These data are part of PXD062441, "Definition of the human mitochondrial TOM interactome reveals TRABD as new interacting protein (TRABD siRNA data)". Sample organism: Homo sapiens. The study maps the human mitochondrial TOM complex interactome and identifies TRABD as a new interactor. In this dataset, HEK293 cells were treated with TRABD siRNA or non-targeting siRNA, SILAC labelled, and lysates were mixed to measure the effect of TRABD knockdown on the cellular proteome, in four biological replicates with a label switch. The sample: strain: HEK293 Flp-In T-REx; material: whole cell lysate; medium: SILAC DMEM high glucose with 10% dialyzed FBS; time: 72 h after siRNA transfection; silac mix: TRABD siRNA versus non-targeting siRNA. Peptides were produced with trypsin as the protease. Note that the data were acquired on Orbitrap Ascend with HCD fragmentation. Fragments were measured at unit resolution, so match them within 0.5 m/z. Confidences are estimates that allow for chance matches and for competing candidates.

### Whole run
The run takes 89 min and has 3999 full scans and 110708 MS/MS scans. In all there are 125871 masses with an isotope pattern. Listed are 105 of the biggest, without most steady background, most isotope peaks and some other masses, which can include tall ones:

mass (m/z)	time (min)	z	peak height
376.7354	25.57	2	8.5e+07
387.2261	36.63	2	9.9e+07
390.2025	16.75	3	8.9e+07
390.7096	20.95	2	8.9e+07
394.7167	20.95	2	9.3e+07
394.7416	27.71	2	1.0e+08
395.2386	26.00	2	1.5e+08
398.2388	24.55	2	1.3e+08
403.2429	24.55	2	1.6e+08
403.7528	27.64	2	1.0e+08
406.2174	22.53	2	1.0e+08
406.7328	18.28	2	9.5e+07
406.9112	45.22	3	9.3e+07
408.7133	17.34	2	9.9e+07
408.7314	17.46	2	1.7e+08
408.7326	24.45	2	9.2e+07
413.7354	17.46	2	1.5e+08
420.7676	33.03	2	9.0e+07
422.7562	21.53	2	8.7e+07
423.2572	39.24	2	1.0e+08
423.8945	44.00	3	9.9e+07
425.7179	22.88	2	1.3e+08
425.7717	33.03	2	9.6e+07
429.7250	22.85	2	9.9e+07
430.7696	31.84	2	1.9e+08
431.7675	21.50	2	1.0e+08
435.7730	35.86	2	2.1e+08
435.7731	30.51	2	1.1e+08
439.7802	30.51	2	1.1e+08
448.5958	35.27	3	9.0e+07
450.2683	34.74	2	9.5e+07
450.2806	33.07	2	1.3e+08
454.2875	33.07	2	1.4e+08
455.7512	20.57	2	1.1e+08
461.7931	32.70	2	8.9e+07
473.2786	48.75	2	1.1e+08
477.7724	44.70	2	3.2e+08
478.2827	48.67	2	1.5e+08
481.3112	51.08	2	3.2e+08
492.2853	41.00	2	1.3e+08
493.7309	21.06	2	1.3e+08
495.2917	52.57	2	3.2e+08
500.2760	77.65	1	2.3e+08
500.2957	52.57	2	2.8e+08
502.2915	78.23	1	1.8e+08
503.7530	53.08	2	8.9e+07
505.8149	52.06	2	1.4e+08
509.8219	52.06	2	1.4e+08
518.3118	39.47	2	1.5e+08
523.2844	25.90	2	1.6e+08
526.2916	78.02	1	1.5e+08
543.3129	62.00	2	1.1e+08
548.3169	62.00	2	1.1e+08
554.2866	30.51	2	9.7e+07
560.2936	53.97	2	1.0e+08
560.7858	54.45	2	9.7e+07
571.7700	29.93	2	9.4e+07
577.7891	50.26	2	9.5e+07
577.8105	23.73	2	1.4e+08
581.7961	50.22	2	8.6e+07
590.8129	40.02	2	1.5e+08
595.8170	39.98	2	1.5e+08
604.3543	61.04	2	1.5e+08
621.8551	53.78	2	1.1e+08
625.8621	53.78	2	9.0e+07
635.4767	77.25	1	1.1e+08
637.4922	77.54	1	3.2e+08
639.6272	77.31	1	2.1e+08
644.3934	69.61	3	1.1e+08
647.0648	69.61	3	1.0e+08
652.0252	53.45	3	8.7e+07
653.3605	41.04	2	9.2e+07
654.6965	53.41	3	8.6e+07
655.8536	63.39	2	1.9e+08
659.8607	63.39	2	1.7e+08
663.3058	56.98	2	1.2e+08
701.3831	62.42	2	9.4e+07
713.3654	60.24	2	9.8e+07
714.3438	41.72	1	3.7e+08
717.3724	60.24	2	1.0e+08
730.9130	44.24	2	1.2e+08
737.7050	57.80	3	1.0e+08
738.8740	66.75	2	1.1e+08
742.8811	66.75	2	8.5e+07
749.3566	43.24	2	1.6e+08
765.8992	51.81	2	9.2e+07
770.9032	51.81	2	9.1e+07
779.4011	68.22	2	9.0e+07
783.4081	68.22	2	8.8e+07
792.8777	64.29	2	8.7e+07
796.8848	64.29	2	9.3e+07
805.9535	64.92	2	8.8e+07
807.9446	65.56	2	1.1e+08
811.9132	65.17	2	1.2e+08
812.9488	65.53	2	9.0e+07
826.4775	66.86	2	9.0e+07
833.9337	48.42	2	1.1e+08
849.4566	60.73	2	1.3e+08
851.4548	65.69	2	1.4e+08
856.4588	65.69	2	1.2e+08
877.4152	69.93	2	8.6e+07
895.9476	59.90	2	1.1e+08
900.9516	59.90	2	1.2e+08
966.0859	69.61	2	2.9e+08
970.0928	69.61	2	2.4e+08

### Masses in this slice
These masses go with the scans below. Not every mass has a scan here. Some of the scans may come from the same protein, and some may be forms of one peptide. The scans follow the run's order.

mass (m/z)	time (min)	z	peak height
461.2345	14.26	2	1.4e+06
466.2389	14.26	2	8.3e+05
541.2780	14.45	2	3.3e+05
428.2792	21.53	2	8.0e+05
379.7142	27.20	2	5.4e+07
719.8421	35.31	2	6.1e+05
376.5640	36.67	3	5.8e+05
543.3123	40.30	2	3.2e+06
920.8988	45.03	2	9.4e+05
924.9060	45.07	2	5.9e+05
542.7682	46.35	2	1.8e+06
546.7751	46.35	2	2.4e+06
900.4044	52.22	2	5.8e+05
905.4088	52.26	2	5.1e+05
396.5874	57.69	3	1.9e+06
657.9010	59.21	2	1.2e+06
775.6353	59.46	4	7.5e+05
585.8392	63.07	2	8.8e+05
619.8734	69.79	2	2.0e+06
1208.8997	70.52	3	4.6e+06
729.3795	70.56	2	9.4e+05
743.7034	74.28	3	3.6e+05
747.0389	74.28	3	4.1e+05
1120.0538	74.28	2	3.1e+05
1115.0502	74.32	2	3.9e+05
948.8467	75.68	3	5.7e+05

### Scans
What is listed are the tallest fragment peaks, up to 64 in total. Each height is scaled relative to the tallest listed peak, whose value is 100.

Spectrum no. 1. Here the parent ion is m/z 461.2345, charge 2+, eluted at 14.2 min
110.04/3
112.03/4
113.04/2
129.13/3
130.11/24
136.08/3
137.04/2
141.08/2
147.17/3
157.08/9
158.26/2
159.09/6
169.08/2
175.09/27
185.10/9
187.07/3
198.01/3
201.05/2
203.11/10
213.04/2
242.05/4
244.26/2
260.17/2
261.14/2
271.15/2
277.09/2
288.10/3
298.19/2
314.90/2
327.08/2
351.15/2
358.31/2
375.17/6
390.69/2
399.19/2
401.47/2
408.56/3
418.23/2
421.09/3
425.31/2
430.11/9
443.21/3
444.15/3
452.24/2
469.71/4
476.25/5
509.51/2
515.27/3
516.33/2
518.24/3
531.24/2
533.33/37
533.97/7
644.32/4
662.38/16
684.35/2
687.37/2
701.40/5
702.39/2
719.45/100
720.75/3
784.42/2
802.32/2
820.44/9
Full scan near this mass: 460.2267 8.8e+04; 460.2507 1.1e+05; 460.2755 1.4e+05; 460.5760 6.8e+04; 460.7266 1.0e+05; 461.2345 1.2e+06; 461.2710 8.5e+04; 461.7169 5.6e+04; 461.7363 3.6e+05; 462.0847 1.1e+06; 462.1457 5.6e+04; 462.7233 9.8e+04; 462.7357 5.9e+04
Putative IDs:
#1 TTGEGTSLR - 99%
Peak annotations:
719.45	y7
533.33	y5
175.09	y1 or a2
662.38	y6
203.11	b2
157.08	y1-H2O
820.44	y8
185.10	b2-H2O
375.17	y3
476.25	y4
701.40	y7-H2O
242.05	b3-H2O
644.32	y6-H2O
288.10	y2
515.27	y5-H2O
260.17	b3
358.31	y3-NH3
452.24	precursor-H2O 2+
802.32	y8-H2O
418.23	a5

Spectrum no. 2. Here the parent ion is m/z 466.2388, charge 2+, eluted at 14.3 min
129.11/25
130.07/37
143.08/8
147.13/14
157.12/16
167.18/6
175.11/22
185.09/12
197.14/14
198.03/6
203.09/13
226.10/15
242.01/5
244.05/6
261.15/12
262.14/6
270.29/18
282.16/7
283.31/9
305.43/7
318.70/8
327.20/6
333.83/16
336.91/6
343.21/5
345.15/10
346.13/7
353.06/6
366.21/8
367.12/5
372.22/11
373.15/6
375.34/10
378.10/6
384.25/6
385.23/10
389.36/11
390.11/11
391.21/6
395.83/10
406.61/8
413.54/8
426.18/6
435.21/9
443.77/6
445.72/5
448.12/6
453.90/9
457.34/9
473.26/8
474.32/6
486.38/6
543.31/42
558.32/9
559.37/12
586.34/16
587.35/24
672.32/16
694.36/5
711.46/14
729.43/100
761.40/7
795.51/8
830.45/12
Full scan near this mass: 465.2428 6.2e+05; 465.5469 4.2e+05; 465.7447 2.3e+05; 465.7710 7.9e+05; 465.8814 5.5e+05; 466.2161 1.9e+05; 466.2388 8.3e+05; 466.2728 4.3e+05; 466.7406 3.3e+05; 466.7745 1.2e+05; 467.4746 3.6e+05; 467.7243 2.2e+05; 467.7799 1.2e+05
Relative to scan 1, this peptide measures about 10.01 Da heavier. Shared peaks include that scan's b2. Shifted by that mass: scan 1's y3 to 385.23, y4 to 486.38, y5 to 543.31, y6 to 672.32, y7 to 729.43.
Putative IDs:
#1 TTGEGTSLR(+10) - 99%
Peak annotations:
729.43	y7
543.31	y5
175.11	a2
672.32	y6
203.09	b2
830.45	y8
185.09	y1 or b2-H2O
385.23	y3
457.34	precursor-H2O 2+
486.38	y4
167.18	y1-H2O
242.01	b3-H2O

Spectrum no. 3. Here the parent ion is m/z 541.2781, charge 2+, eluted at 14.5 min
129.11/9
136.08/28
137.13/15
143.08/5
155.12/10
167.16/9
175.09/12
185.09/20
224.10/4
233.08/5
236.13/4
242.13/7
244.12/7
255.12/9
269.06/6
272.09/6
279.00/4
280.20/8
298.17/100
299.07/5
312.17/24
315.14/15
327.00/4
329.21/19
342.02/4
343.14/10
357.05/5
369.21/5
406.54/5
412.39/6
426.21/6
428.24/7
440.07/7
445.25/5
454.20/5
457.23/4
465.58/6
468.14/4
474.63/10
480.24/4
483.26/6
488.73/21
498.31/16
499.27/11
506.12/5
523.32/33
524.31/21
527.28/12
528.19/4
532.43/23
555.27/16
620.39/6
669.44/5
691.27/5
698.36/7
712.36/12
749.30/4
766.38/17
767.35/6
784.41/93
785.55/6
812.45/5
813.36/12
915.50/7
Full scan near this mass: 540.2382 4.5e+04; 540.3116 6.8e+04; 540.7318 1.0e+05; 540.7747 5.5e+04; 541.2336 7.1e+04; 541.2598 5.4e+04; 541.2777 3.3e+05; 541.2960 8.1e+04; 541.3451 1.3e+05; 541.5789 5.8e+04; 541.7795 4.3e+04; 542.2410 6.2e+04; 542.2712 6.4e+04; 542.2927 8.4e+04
Putative IDs:
#1 R(+10)SVSDNDIR(+10) - 99%
Peak annotations:
298.17	y2
784.41	b7
532.43	precursor-H2O 2+
185.09	y1
766.38	b7-H2O
555.27	b5
712.36	y6-NH3
527.28	y4
167.16	y1-H2O
255.12	y4-H2O 2+
280.20	y2-H2O
915.50	y8
785.55	b7 isotope
669.44	b6
236.13	b2-H2O
528.19	y4 isotope

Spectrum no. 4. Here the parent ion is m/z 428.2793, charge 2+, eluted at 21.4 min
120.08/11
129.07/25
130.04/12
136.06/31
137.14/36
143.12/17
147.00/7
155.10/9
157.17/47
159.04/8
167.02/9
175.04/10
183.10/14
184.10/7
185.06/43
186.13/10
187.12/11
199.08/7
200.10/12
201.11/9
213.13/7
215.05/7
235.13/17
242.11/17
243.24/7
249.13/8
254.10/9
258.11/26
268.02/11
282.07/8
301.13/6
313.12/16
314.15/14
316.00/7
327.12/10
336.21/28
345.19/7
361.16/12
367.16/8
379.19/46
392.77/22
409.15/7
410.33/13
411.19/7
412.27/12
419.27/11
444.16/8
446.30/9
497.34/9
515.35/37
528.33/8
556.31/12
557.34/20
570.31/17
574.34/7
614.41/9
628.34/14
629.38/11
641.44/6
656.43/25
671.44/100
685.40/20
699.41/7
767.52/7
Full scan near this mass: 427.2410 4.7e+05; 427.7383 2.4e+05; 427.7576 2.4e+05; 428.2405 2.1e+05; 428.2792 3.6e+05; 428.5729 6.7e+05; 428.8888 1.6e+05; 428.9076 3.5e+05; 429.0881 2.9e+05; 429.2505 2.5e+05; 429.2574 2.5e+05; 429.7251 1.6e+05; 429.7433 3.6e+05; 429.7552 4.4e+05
Putative IDs:
#1 AIGVK(+8)PPR(+10) - 99%
Peak annotations:
671.44	y6
157.17	a2
379.19	y3
185.06	y1 or b2
515.35	y4
336.21	y6 2+ or b7 2+
258.11	y4 2+
392.77	y7 2+
557.34	b6-NH3
242.11	b3
361.16	y3-H2O
556.31	b6-H2O
419.27	precursor-H2O 2+
614.41	y5
167.02	b2-H2O or y1-H2O
282.07	y2
574.34	b6
767.52	y7-NH3

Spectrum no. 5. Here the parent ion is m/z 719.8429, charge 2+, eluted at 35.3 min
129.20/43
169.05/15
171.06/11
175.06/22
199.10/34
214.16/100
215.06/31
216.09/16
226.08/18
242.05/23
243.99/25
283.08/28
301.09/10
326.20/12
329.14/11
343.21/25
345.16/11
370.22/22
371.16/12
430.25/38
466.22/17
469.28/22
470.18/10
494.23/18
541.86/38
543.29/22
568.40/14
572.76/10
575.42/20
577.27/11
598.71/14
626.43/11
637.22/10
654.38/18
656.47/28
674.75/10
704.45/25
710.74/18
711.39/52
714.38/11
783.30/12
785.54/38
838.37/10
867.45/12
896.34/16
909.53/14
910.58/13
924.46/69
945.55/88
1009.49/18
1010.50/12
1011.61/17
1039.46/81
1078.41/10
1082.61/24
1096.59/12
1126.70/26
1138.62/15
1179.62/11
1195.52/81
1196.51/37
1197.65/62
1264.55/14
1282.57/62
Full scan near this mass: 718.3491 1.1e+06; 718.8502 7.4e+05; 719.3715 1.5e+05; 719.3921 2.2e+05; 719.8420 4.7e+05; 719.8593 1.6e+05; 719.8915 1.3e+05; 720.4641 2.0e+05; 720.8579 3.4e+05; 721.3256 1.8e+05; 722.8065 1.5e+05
Putative IDs:
#1 (cam)-VSGVDGYETEGIR - 75%
Peak annotations:
1195.52	y11
1039.46	y9
924.46	y8
1282.57	y12
129.20	a1
1196.51	y11 isotope
283.08	b3-H2O
704.45	y6
243.99	b2
175.06	y1
575.42	y5
710.74	precursor-H2O 2+
226.08	b2-H2O
1138.62	y10
1264.55	b12
867.45	y7
345.16	y3
301.09	b3

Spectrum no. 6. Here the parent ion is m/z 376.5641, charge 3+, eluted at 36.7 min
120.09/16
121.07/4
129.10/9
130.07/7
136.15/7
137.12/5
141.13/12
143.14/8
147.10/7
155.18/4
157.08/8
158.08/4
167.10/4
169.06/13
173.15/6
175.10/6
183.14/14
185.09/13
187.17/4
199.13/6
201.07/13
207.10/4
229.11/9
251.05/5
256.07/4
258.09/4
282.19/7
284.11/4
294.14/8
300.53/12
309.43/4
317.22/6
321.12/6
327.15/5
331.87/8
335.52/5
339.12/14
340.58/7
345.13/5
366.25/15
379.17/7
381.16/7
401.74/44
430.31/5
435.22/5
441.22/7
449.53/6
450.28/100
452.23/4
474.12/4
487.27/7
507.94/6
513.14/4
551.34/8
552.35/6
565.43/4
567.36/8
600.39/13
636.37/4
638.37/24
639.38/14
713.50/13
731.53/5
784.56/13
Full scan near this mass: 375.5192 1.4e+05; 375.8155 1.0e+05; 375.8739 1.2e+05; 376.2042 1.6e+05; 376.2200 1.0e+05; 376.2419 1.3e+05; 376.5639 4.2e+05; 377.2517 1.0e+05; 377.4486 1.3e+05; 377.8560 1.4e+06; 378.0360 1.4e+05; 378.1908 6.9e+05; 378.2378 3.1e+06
Putative IDs:
#1 LDPALIR(+10)PGR(+10) - 30%
#2 LDPALLR(+10)PGR(+10) - 30%
#3 IDPAILR(+10)PGR(+10) - 30%
The sequence fits with Ile and with Leu.
Peak annotations (first sequence):
450.28	y8 2+
401.74	y7 2+
366.25	y6 2+
339.12	y3
185.09	y1
201.07	a2
229.11	b2
379.17	b4-H2O
507.94	y9 2+
731.53	y6

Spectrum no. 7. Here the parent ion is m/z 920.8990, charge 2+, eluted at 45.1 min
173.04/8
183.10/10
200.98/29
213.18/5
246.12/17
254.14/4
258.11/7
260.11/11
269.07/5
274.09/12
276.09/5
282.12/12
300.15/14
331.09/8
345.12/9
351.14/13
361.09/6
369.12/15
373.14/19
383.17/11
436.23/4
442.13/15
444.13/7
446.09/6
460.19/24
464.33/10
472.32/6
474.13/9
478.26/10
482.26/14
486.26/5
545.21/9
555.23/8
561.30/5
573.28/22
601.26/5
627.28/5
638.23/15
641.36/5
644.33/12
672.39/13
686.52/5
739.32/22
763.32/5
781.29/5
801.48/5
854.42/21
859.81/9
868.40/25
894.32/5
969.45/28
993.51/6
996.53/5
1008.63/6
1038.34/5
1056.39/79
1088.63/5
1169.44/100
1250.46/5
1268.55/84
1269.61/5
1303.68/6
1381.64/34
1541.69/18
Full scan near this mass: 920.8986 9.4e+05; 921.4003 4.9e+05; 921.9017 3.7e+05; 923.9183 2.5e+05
Putative IDs:
#1 EAVC(cam)IVLSDDTC(cam)SDEK - 99%
Peak annotations:
1169.44	y10
1268.55	y11
1056.39	y9
1381.64	y12
200.98	b2
969.45	y8 or b9-H2O
460.19	b4
573.28	b5
739.32	y6
854.42	y7 or b8-H2O
373.14	y3-H2O
1541.69	y13
442.13	b4-H2O
638.23	y5
300.15	b3
672.39	b6
644.33	a6
282.12	b3-H2O
478.26	y4
183.10	b2-H2O
545.21	a5
173.04	a2
555.23	b5-H2O
258.11	y2-H2O
276.09	y2
1250.46	y11-H2O
1038.34	y9-H2O
1269.61	y11 isotope

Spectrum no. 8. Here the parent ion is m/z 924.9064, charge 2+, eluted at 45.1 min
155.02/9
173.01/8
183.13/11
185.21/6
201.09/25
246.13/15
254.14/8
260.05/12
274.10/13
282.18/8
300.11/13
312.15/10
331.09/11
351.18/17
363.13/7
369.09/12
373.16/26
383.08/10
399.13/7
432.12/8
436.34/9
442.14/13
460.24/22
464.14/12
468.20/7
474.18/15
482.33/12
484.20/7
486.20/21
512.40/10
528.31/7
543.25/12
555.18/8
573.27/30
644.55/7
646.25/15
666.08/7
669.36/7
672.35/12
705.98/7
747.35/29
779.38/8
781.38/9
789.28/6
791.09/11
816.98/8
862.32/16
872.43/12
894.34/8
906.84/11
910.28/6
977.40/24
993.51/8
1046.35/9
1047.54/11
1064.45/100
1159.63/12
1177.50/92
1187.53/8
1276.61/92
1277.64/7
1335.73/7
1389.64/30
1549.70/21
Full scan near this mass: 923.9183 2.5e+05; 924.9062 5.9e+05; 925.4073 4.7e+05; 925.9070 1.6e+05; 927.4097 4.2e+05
Compared with scan 7, this peptide measures about 8.01 Da heavier. Shared peaks include scan 7's b2, b3, b4, b5 and b6. Moved by the same mass: that scan's y4 to 486.20, y5 to 646.25, y6 to 747.35, y9 to 1064.45, y10 to 1177.50.
Putative IDs:
#1 EAVC(cam)IVLSDDTC(cam)SDEK(+8) - 99%
Peak annotations:
1064.45	y9
1177.50	y10
1276.61	y11
1389.64	y12
573.27	b5
747.35	y6
201.09	b2
977.40	y8
460.24	b4
1549.70	y13
486.20	y4
862.32	y7
646.25	y5
300.11	b3
442.14	b4-H2O
672.35	b6
872.43	b8
183.13	b2-H2O
155.02	y1
1046.35	y9-H2O
173.01	a2
555.18	b5-H2O
282.18	b3-H2O
432.12	a4
399.13	y3
1277.64	y11 isotope
1335.73	a12
468.20	y4-H2O
644.55	a6

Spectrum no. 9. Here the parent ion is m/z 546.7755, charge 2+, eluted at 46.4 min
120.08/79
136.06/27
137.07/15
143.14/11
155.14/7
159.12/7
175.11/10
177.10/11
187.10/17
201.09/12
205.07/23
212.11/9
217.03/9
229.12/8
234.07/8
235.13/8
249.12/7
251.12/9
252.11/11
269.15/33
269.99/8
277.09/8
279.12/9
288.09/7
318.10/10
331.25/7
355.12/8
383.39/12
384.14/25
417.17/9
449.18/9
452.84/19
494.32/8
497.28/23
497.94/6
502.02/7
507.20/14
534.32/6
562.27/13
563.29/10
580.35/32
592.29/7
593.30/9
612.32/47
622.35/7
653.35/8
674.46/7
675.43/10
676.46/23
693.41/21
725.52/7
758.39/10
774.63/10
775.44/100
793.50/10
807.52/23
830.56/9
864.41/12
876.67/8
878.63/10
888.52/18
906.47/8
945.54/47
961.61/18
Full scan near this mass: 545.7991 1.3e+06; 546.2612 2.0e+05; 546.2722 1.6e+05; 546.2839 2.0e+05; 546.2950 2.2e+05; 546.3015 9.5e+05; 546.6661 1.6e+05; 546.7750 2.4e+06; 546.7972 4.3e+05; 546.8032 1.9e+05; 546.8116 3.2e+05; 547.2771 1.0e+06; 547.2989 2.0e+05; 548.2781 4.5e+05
Putative IDs:
#1 FGIYDIDNK(+8) - 99%
Peak annotations:
775.44	y6
612.32	y5
945.54	y8
269.15	y2
136.06	imm Y
384.14	y3
497.28	y4
205.07	b2
888.52	y7
187.10	b2-H2O
177.10	a2
252.11	y2-NH3
318.10	b3
758.39	y6-NH3
251.12	y2-H2O
155.14	y1
249.12	y4 2+

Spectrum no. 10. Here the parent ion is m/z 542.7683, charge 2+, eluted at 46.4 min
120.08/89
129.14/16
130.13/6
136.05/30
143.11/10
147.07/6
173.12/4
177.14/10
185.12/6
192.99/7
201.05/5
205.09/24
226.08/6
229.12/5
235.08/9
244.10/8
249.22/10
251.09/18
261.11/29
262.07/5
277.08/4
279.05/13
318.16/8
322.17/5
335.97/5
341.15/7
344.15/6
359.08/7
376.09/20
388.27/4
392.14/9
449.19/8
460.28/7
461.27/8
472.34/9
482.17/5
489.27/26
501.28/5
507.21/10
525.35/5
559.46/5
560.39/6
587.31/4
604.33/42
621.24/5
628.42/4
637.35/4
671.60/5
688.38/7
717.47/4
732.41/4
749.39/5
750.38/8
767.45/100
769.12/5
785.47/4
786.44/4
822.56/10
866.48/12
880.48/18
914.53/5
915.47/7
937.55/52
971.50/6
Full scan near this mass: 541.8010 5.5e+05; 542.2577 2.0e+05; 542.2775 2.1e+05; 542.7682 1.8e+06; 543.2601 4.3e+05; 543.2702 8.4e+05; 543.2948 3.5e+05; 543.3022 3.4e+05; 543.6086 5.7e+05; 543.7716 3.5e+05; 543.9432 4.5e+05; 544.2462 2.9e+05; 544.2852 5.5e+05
Relative to scan 9, the neutral mass is about 8.01 Da lighter. The peaks in common include scan 9's b2 and b3. Moved by the same mass: scan 9's y1 to 147.07, y2 to 261.11, y3 to 376.09, y4 to 489.27, y5 to 604.33.
Putative IDs:
#1 FGIYDIDNK - 99%
Peak annotations:
767.45	y6
937.55	y8
604.33	y5
136.05	imm Y
261.11	y2
489.27	y4
205.09	b2
376.09	y3
880.48	y7
129.14	y1-H2O
177.14	a2
472.34	y4-NH3
244.10	y2-NH3
318.16	b3
750.38	y6-NH3
359.08	y3-NH3
147.07	y1
749.39	y6-H2O
587.31	y5-NH3

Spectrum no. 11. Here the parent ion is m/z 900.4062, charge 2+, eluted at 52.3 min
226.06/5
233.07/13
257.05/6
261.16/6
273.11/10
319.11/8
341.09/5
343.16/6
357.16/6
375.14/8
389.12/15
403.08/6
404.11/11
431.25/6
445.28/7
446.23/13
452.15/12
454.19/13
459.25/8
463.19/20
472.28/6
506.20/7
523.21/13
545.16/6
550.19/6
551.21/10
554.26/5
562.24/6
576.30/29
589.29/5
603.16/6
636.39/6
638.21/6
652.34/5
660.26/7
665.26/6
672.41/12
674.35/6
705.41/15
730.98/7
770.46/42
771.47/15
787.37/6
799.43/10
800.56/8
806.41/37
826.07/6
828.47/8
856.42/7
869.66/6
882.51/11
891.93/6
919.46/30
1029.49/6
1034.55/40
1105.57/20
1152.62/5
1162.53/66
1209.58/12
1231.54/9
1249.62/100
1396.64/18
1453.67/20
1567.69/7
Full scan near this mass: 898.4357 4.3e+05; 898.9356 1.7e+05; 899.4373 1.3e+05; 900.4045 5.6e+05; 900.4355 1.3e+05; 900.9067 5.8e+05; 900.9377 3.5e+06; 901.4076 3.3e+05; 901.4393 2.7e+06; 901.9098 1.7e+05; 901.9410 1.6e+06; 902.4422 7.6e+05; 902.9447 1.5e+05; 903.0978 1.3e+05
Putative IDs:
#1 MTNGFSGADLTEIC(cam)QR - 99%
Peak annotations:
1249.62	y11
1162.53	y10
1034.55	y8
806.41	y6
919.46	y7
576.30	y4
1453.67	y13
463.19	y3
1105.57	y9
1396.64	y12
705.41	y5
233.07	b2
446.23	y3-NH3
523.21	a5
404.11	b4
551.21	b5
1231.54	y11-H2O
319.11	a3
445.28	y3-H2O
1567.69	y14
638.21	b6

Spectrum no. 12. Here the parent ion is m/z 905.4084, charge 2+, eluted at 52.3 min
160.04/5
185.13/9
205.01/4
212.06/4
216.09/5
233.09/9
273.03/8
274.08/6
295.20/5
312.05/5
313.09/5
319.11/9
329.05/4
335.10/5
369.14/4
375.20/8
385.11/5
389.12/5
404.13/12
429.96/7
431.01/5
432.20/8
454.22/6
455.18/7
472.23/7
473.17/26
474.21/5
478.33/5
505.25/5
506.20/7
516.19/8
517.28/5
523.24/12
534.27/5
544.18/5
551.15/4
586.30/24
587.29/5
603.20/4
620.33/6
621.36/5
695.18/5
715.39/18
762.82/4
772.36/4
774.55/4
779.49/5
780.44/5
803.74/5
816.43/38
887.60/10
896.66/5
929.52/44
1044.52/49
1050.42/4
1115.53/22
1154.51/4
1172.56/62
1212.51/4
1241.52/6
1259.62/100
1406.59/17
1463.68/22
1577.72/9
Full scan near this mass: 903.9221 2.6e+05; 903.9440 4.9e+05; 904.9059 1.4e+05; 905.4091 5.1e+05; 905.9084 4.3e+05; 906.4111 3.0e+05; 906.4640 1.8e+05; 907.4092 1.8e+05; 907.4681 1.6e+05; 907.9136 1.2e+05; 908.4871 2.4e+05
Compared with scan 11, this peptide measures about 10.00 Da heavier. Shared peaks include that scan's b2, b4 and b5. Moved by the same mass: scan 11's y3 to 473.17, y4 to 586.30, y5 to 715.39, y6 to 816.43, y7 to 929.52.
Putative IDs:
#1 MTNGFSGADLTEIC(cam)QR(+10) - 99%
Peak annotations:
1259.62	y11
1172.56	y10
1044.52	y8
929.52	y7
816.43	y6
473.17	y3
586.30	y4
1463.68	y13
1115.53	y9
715.39	y5
1406.59	y12
404.13	b4
523.24	a5
1577.72	y14
319.11	a3
233.09	b2
185.13	y1
455.18	y3-H2O
1241.52	y11-H2O
620.33	b6-H2O
295.20	y2-H2O
587.29	y4 isotope
474.21	y3 isotope
534.27	b5-NH3
216.09	b2-NH3
329.05	b3-H2O
551.15	b5
205.01	a2
1154.51	y10-H2O

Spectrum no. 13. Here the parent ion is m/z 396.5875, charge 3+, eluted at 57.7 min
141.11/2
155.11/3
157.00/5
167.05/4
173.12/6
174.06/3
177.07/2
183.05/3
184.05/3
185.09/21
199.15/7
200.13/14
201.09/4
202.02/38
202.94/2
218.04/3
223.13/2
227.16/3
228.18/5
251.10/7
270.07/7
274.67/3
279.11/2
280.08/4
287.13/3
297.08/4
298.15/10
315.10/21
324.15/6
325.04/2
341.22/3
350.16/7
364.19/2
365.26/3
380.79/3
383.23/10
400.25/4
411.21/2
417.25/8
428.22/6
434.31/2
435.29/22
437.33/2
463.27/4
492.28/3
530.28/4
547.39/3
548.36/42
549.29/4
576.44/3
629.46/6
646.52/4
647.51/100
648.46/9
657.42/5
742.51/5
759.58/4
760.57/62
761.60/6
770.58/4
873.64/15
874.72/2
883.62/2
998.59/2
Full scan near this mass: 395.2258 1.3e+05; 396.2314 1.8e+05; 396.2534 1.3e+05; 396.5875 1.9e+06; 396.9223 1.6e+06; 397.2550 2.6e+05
Putative IDs:
#1 ISNLIVLHLR(+10) - 99%
Peak annotations:
647.51	y5
760.57	y6
548.36	y4
435.29	y3
315.10	b3
185.09	y1
873.64	y7
298.15	y2 or b3-NH3
648.46	y5 isotope
417.25	y3-H2O
173.12	a2
761.60	y6 isotope
428.22	b4
549.29	y4 isotope
380.79	y6 2+
287.13	a3
874.72	y7 isotope

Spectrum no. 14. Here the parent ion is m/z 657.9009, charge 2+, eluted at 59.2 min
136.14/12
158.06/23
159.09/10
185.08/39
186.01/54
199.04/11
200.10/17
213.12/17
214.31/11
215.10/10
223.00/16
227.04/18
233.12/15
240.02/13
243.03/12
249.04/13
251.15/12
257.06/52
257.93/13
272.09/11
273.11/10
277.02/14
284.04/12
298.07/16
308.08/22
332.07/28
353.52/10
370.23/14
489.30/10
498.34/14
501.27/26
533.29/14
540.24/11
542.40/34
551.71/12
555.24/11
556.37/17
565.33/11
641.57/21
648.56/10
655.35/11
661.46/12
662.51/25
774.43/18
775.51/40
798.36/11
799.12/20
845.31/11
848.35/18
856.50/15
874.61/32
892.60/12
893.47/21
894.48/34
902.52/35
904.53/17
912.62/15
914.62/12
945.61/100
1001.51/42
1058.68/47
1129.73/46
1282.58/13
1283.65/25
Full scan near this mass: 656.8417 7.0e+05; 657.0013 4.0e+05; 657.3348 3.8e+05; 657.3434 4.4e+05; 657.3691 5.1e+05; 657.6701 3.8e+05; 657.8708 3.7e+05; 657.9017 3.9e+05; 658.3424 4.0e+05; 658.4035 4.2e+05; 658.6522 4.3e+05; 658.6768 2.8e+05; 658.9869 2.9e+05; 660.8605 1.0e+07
Putative IDs:
#1 NAAIAVLEELK(+8)K(+8) - 99%
Peak annotations:
945.61	y8
186.01	b2
257.06	b3
1058.68	y9
1129.73	y10
775.51	y6
894.48	b9-NH3
874.61	y7
662.51	y5
158.06	a2
893.47	b9-H2O
533.29	y4
370.23	b4
240.02	b3-NH3
565.33	y10 2+
540.24	b6

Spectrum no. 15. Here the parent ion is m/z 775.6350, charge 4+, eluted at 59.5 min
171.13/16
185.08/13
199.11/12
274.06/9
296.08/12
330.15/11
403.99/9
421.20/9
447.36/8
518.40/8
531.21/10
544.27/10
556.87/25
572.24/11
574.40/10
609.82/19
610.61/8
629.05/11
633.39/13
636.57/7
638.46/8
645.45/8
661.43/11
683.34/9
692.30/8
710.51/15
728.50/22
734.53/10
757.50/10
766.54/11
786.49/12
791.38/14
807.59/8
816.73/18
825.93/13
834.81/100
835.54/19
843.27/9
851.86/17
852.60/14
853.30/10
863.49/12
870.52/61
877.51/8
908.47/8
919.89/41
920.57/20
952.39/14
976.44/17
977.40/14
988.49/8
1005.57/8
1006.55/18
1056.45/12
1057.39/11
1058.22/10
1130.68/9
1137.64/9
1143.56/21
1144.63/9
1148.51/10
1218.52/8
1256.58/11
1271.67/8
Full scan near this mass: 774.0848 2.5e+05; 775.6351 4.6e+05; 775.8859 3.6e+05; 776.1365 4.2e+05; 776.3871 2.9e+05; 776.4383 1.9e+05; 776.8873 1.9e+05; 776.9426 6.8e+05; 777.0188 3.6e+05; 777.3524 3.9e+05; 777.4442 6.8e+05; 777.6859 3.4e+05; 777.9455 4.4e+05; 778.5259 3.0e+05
Putative IDs:
#1 VVETDPSPYC(cam)IVAPDTVIHC(cam)EGEPIK(+8)R(+10) - 99%
Peak annotations:
834.81	y14 2+
870.52	y15 2+
919.89	y16 2+
1143.56	y9
1006.55	y8
976.44	y17 2+
171.13	a2
185.08	y1
1056.45	y18 2+
786.49	y13 2+
199.11	b2
629.05	y10 2+
1256.58	y10
572.24	y9 2+
1148.51	b10
544.27	b5
1144.63	y9 isotope
988.49	b9
645.45	y17-H2O 3+

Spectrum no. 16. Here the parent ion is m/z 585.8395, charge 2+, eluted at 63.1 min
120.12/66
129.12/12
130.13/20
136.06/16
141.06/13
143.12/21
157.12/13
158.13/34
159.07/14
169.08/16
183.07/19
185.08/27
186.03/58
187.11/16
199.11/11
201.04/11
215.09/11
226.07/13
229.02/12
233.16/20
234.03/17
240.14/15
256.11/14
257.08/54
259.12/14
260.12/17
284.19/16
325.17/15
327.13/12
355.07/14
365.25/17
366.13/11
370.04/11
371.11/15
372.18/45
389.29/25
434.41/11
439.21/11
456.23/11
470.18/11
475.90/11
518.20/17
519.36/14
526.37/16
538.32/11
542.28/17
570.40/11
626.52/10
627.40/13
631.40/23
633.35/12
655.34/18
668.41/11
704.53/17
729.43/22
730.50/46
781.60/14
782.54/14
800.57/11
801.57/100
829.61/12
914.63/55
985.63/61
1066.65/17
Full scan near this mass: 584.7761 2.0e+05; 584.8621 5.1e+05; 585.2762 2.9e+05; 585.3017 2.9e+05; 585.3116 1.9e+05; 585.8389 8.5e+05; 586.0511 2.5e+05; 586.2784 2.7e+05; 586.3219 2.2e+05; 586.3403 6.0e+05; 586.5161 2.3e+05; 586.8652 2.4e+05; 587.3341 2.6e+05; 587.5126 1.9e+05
Relative to scan 14, this peptide measures about 144.12 Da lighter. The peaks in common include scan 14's b2, b3 and b4. Moved by the same mass: scan 14's y4 to 389.29 (y3 here), y5 to 518.20 (y4 here), y6 to 631.40 (y5 here), y7 to 730.50 (y6 here), y8 to 801.57 (y7 here).
Putative IDs:
#1 NAAIAVLEELK - 99%
Peak annotations:
801.57	y7
985.63	y9
186.03	b2
914.63	y8
257.08	b3
730.50	y6
158.13	a2
389.29	y3
631.40	y5
130.13	y1-NH3
518.20	y4
260.12	y2
169.08	b2-NH3
240.14	b3-NH3
129.12	y1-H2O
229.02	a3
370.04	b4

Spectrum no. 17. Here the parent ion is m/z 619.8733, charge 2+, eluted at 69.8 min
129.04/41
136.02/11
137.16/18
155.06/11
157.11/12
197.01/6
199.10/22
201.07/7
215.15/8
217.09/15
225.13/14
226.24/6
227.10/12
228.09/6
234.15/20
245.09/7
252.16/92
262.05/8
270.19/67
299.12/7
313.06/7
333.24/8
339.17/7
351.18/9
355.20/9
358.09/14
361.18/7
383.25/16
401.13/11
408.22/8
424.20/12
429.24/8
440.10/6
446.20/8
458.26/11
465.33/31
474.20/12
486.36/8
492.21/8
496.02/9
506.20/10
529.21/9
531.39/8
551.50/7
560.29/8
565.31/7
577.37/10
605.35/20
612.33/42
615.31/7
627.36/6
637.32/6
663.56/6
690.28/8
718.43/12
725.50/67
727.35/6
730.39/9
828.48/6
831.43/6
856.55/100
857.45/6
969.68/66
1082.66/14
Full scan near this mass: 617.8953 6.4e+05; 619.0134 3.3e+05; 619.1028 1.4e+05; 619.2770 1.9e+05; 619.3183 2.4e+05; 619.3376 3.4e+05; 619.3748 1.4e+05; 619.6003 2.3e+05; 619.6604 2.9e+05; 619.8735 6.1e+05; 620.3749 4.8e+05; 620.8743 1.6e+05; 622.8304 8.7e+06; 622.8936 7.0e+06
Putative IDs:
#1 GVLLMLFGGVPK(+8) - 99%
Peak annotations:
856.55	y8
252.16	y2
270.19	b3
725.50	y7
969.68	y9
612.33	y6
129.04	a2
465.33	y5
234.15	y2-H2O
137.16	y1-H2O
383.25	b4
1082.66	y10
157.11	b2
155.06	y1
351.18	y3
355.20	a4
408.22	y4
333.24	y3-H2O
486.36	a5
831.43	b8
627.36	b6
857.45	y8 isotope

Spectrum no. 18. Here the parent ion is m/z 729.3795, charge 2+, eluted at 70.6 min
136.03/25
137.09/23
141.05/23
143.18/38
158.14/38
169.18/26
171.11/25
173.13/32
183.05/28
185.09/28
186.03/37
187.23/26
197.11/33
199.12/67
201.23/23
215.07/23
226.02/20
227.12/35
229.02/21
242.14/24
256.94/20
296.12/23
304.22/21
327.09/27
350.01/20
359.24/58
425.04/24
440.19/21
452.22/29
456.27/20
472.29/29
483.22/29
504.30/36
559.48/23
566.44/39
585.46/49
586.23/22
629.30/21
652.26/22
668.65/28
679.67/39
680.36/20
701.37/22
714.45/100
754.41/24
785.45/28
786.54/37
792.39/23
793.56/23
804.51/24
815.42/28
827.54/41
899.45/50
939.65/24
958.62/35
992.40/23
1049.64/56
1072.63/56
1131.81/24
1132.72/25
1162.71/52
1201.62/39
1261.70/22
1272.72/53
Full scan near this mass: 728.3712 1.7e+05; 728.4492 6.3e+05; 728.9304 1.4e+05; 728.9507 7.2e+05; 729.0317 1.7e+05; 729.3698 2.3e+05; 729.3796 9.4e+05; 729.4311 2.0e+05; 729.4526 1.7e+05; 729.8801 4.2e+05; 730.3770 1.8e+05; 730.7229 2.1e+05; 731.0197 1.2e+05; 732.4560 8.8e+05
Putative IDs:
#1 NAAENMLEILGFK(+8) - 99%
Peak annotations:
714.45	y6
359.24	y3
1072.63	y9
1272.72	y11
585.46	y5
827.54	y7
1201.62	y10
158.14	a2
186.03	b2
958.62	y8
483.22	b5-NH3
472.29	y4
169.18	b2-NH3
229.02	a3

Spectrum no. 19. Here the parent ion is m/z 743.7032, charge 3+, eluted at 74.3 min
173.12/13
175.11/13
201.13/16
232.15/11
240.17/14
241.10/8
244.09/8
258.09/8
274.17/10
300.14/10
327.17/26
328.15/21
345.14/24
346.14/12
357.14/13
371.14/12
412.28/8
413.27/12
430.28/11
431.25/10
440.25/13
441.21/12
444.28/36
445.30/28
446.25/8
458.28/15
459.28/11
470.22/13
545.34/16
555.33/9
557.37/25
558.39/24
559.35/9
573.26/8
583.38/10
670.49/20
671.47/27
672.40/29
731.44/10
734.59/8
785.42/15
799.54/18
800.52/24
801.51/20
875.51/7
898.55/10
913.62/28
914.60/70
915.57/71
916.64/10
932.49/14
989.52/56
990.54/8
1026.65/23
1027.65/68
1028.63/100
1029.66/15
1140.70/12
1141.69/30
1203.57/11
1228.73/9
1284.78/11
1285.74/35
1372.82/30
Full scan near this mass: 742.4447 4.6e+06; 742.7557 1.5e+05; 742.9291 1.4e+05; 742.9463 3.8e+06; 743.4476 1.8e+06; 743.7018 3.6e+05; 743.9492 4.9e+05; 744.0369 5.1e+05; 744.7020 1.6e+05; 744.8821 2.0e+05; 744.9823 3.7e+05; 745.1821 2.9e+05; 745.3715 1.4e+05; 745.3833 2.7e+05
Putative IDs:
#1 SDPLC(cam)VLLQDVGGGSWAELGR - 99%
Peak annotations:
915.57	y9-NH3
914.60	y9-H2O
989.52	y10
1141.69	b10
672.40	b6
345.14	y3
800.52	y7-H2O
1026.65	b9
545.34	y5
785.42	b7
932.49	y9
175.11	y1 or a2
413.27	b4
232.15	y2
1203.57	y12
898.55	b8
731.44	y6
916.64	y9-NH3 isotope
300.14	b3
555.33	b5-H2O
573.26	b5
875.51	y8

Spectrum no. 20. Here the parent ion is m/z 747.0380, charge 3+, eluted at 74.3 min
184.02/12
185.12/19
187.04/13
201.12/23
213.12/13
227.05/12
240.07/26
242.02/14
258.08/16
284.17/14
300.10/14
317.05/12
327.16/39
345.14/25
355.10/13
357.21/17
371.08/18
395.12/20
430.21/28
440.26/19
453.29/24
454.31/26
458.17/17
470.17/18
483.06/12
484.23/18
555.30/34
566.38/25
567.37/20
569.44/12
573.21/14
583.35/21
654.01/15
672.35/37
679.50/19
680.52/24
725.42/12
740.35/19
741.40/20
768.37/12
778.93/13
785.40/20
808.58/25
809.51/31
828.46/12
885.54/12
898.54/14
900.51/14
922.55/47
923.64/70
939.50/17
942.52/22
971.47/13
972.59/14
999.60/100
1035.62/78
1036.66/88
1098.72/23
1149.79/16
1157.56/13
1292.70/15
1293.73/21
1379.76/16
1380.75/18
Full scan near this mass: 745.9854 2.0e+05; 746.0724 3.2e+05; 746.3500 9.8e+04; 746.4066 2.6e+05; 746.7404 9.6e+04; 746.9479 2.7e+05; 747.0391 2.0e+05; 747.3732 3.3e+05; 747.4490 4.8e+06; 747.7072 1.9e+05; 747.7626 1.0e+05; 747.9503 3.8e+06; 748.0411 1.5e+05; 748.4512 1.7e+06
Relative to scan 19, this peptide measures about 10.00 Da heavier. Recurring here: that scan's b3, b5, b6, b7 and b8. Shifted by that mass: scan 19's y5 to 555.30, y6 to 741.40, y8 to 885.54, y9 to 942.52.
Putative IDs:
#1 SDPLC(cam)VLLQDVGGGSWAELGR(+10) - 99%
Peak annotations:
999.60	y10 or b19 2+
672.35	b6
555.30	y5
1098.72	y11
942.52	y9
741.40	y6
785.40	b7
185.12	y1
484.23	y4
573.21	b5
898.54	b8
300.10	b3
885.54	y8
828.46	y7

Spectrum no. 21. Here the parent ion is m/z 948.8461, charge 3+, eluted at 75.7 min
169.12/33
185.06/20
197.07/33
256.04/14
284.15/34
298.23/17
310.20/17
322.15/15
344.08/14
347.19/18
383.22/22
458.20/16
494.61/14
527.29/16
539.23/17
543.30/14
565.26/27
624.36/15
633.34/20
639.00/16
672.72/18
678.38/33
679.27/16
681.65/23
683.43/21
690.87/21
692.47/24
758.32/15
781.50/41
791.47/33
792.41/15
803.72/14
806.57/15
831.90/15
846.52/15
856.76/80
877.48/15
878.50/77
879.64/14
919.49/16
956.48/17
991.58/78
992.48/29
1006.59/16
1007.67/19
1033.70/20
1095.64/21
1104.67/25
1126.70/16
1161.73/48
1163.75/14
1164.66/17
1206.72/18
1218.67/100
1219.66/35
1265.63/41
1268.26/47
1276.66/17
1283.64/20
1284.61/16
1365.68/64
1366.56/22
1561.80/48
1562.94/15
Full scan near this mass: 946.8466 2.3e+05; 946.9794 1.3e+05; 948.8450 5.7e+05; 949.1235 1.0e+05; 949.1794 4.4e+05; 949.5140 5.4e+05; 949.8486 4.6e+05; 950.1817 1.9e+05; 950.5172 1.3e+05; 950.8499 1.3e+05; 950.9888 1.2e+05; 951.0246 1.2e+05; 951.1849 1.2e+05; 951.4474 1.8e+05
Putative IDs:
#1 VPIPWVSGTSASTPVFGGILSLINEHR(+10) - 99%
Peak annotations:
1218.67	y11
991.58	y8
878.50	y7
1365.68	y12
1561.80	y14
1161.73	y10
1268.26	y24 2+
781.50	y14 2+
1265.63	b13-H2O
791.47	y6
169.12	a2
678.38	y5
197.07	b2
992.48	y8 isotope
565.26	y4
1104.67	y9
692.47	b6
1366.56	y12 isotope
1095.64	b11
683.43	y12 2+ or y20-H2O 3+
690.87	b14 2+
633.34	b13-H2O 2+
1283.64	b13
1033.70	y20 2+
185.06	y1
310.20	b3
1164.66	b12-H2O
1126.70	y22 2+
679.27	y5 isotope
1006.59	b10-H2O
919.49	b9-H2O
1284.61	b13 isotope
1562.94	y14 isotope
322.15	y2
831.90	y15 2+
792.41	y6 isotope
879.64	y7 isotope

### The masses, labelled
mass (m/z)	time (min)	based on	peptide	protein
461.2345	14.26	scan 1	TTGEGTSLR	MCM6
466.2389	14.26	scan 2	TTGEGTSLR(+10)	MCM6
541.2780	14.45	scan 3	R(+10)SVSDNDIR(+10)	VCP
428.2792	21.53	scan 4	AIGVK(+8)PPR(+10)	VCP
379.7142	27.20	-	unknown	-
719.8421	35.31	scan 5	(cam)-VSGVDGYETEGIR (uncertain)	MCM6, if the peptide is right
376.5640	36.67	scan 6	LDPALIR(+10)PGR(+10) (I or L uncertain)	VCP (or a close relative)
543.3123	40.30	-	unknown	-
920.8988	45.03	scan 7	EAVC(cam)IVLSDDTC(cam)SDEK	VCP
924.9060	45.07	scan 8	EAVC(cam)IVLSDDTC(cam)SDEK(+8)	VCP
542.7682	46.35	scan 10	FGIYDIDNK	CPNE1
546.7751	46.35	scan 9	FGIYDIDNK(+8)	CPNE1
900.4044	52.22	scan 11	MTNGFSGADLTEIC(cam)QR	VCP
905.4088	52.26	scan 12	MTNGFSGADLTEIC(cam)QR(+10)	VCP
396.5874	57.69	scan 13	ISNLIVLHLR(+10)	MCM6
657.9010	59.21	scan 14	NAAIAVLEELK(+8)K(+8)	STAU1
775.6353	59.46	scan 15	VVETDPSPYC(cam)IVAPDTVIHC(cam)EGEPIK(+8)R(+10)	VCP
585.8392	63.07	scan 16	NAAIAVLEELK	STAU1
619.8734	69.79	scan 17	GVLLMLFGGVPK(+8)	MCM6
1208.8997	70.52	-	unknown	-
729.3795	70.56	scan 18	NAAENMLEILGFK(+8)	STAU1
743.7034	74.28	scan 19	SDPLC(cam)VLLQDVGGGSWAELGR	CPNE1
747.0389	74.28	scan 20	SDPLC(cam)VLLQDVGGGSWAELGR(+10)	CPNE1
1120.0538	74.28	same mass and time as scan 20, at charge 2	SDPLC(cam)VLLQDVGGGSWAELGR(+10)	CPNE1
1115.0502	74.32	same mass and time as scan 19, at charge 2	SDPLC(cam)VLLQDVGGGSWAELGR	CPNE1
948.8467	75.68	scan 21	VPIPWVSGTSASTPVFGGILSLINEHR(+10)	TPP1

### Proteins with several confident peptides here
- Scans 1, 2, 13 and 17: 3 peptides of DNA replication licensing factor MCM6 (MCM6, Q14566). These scans cover residues 367-387 and 723-732 of its 821 residues. Scan 5 may belong here too.
- Scans 3, 4, 6, 7, 8, 11, 12 and 15: 6 peptides of Transitional endoplasmic reticulum ATPase (VCP, P55072). These scans cover residues 66-81, 165-191, 232-239, 629-638, 678-693 and 745-753 of its 806 residues. 1 of the peptides could also come from a close relative.
- Scans 9, 10, 19 and 20: 2 peptides of Copine-1 (CPNE1, Q99829). These scans cover residues 26-46 and 76-84 of its 537 residues.
- Scans 14, 16 and 18: 3 peptides of Double-stranded RNA-binding protein Staufen homolog 1 (STAU1, O95793). These scans cover residues 240-251 and 343-355 of its 577 residues.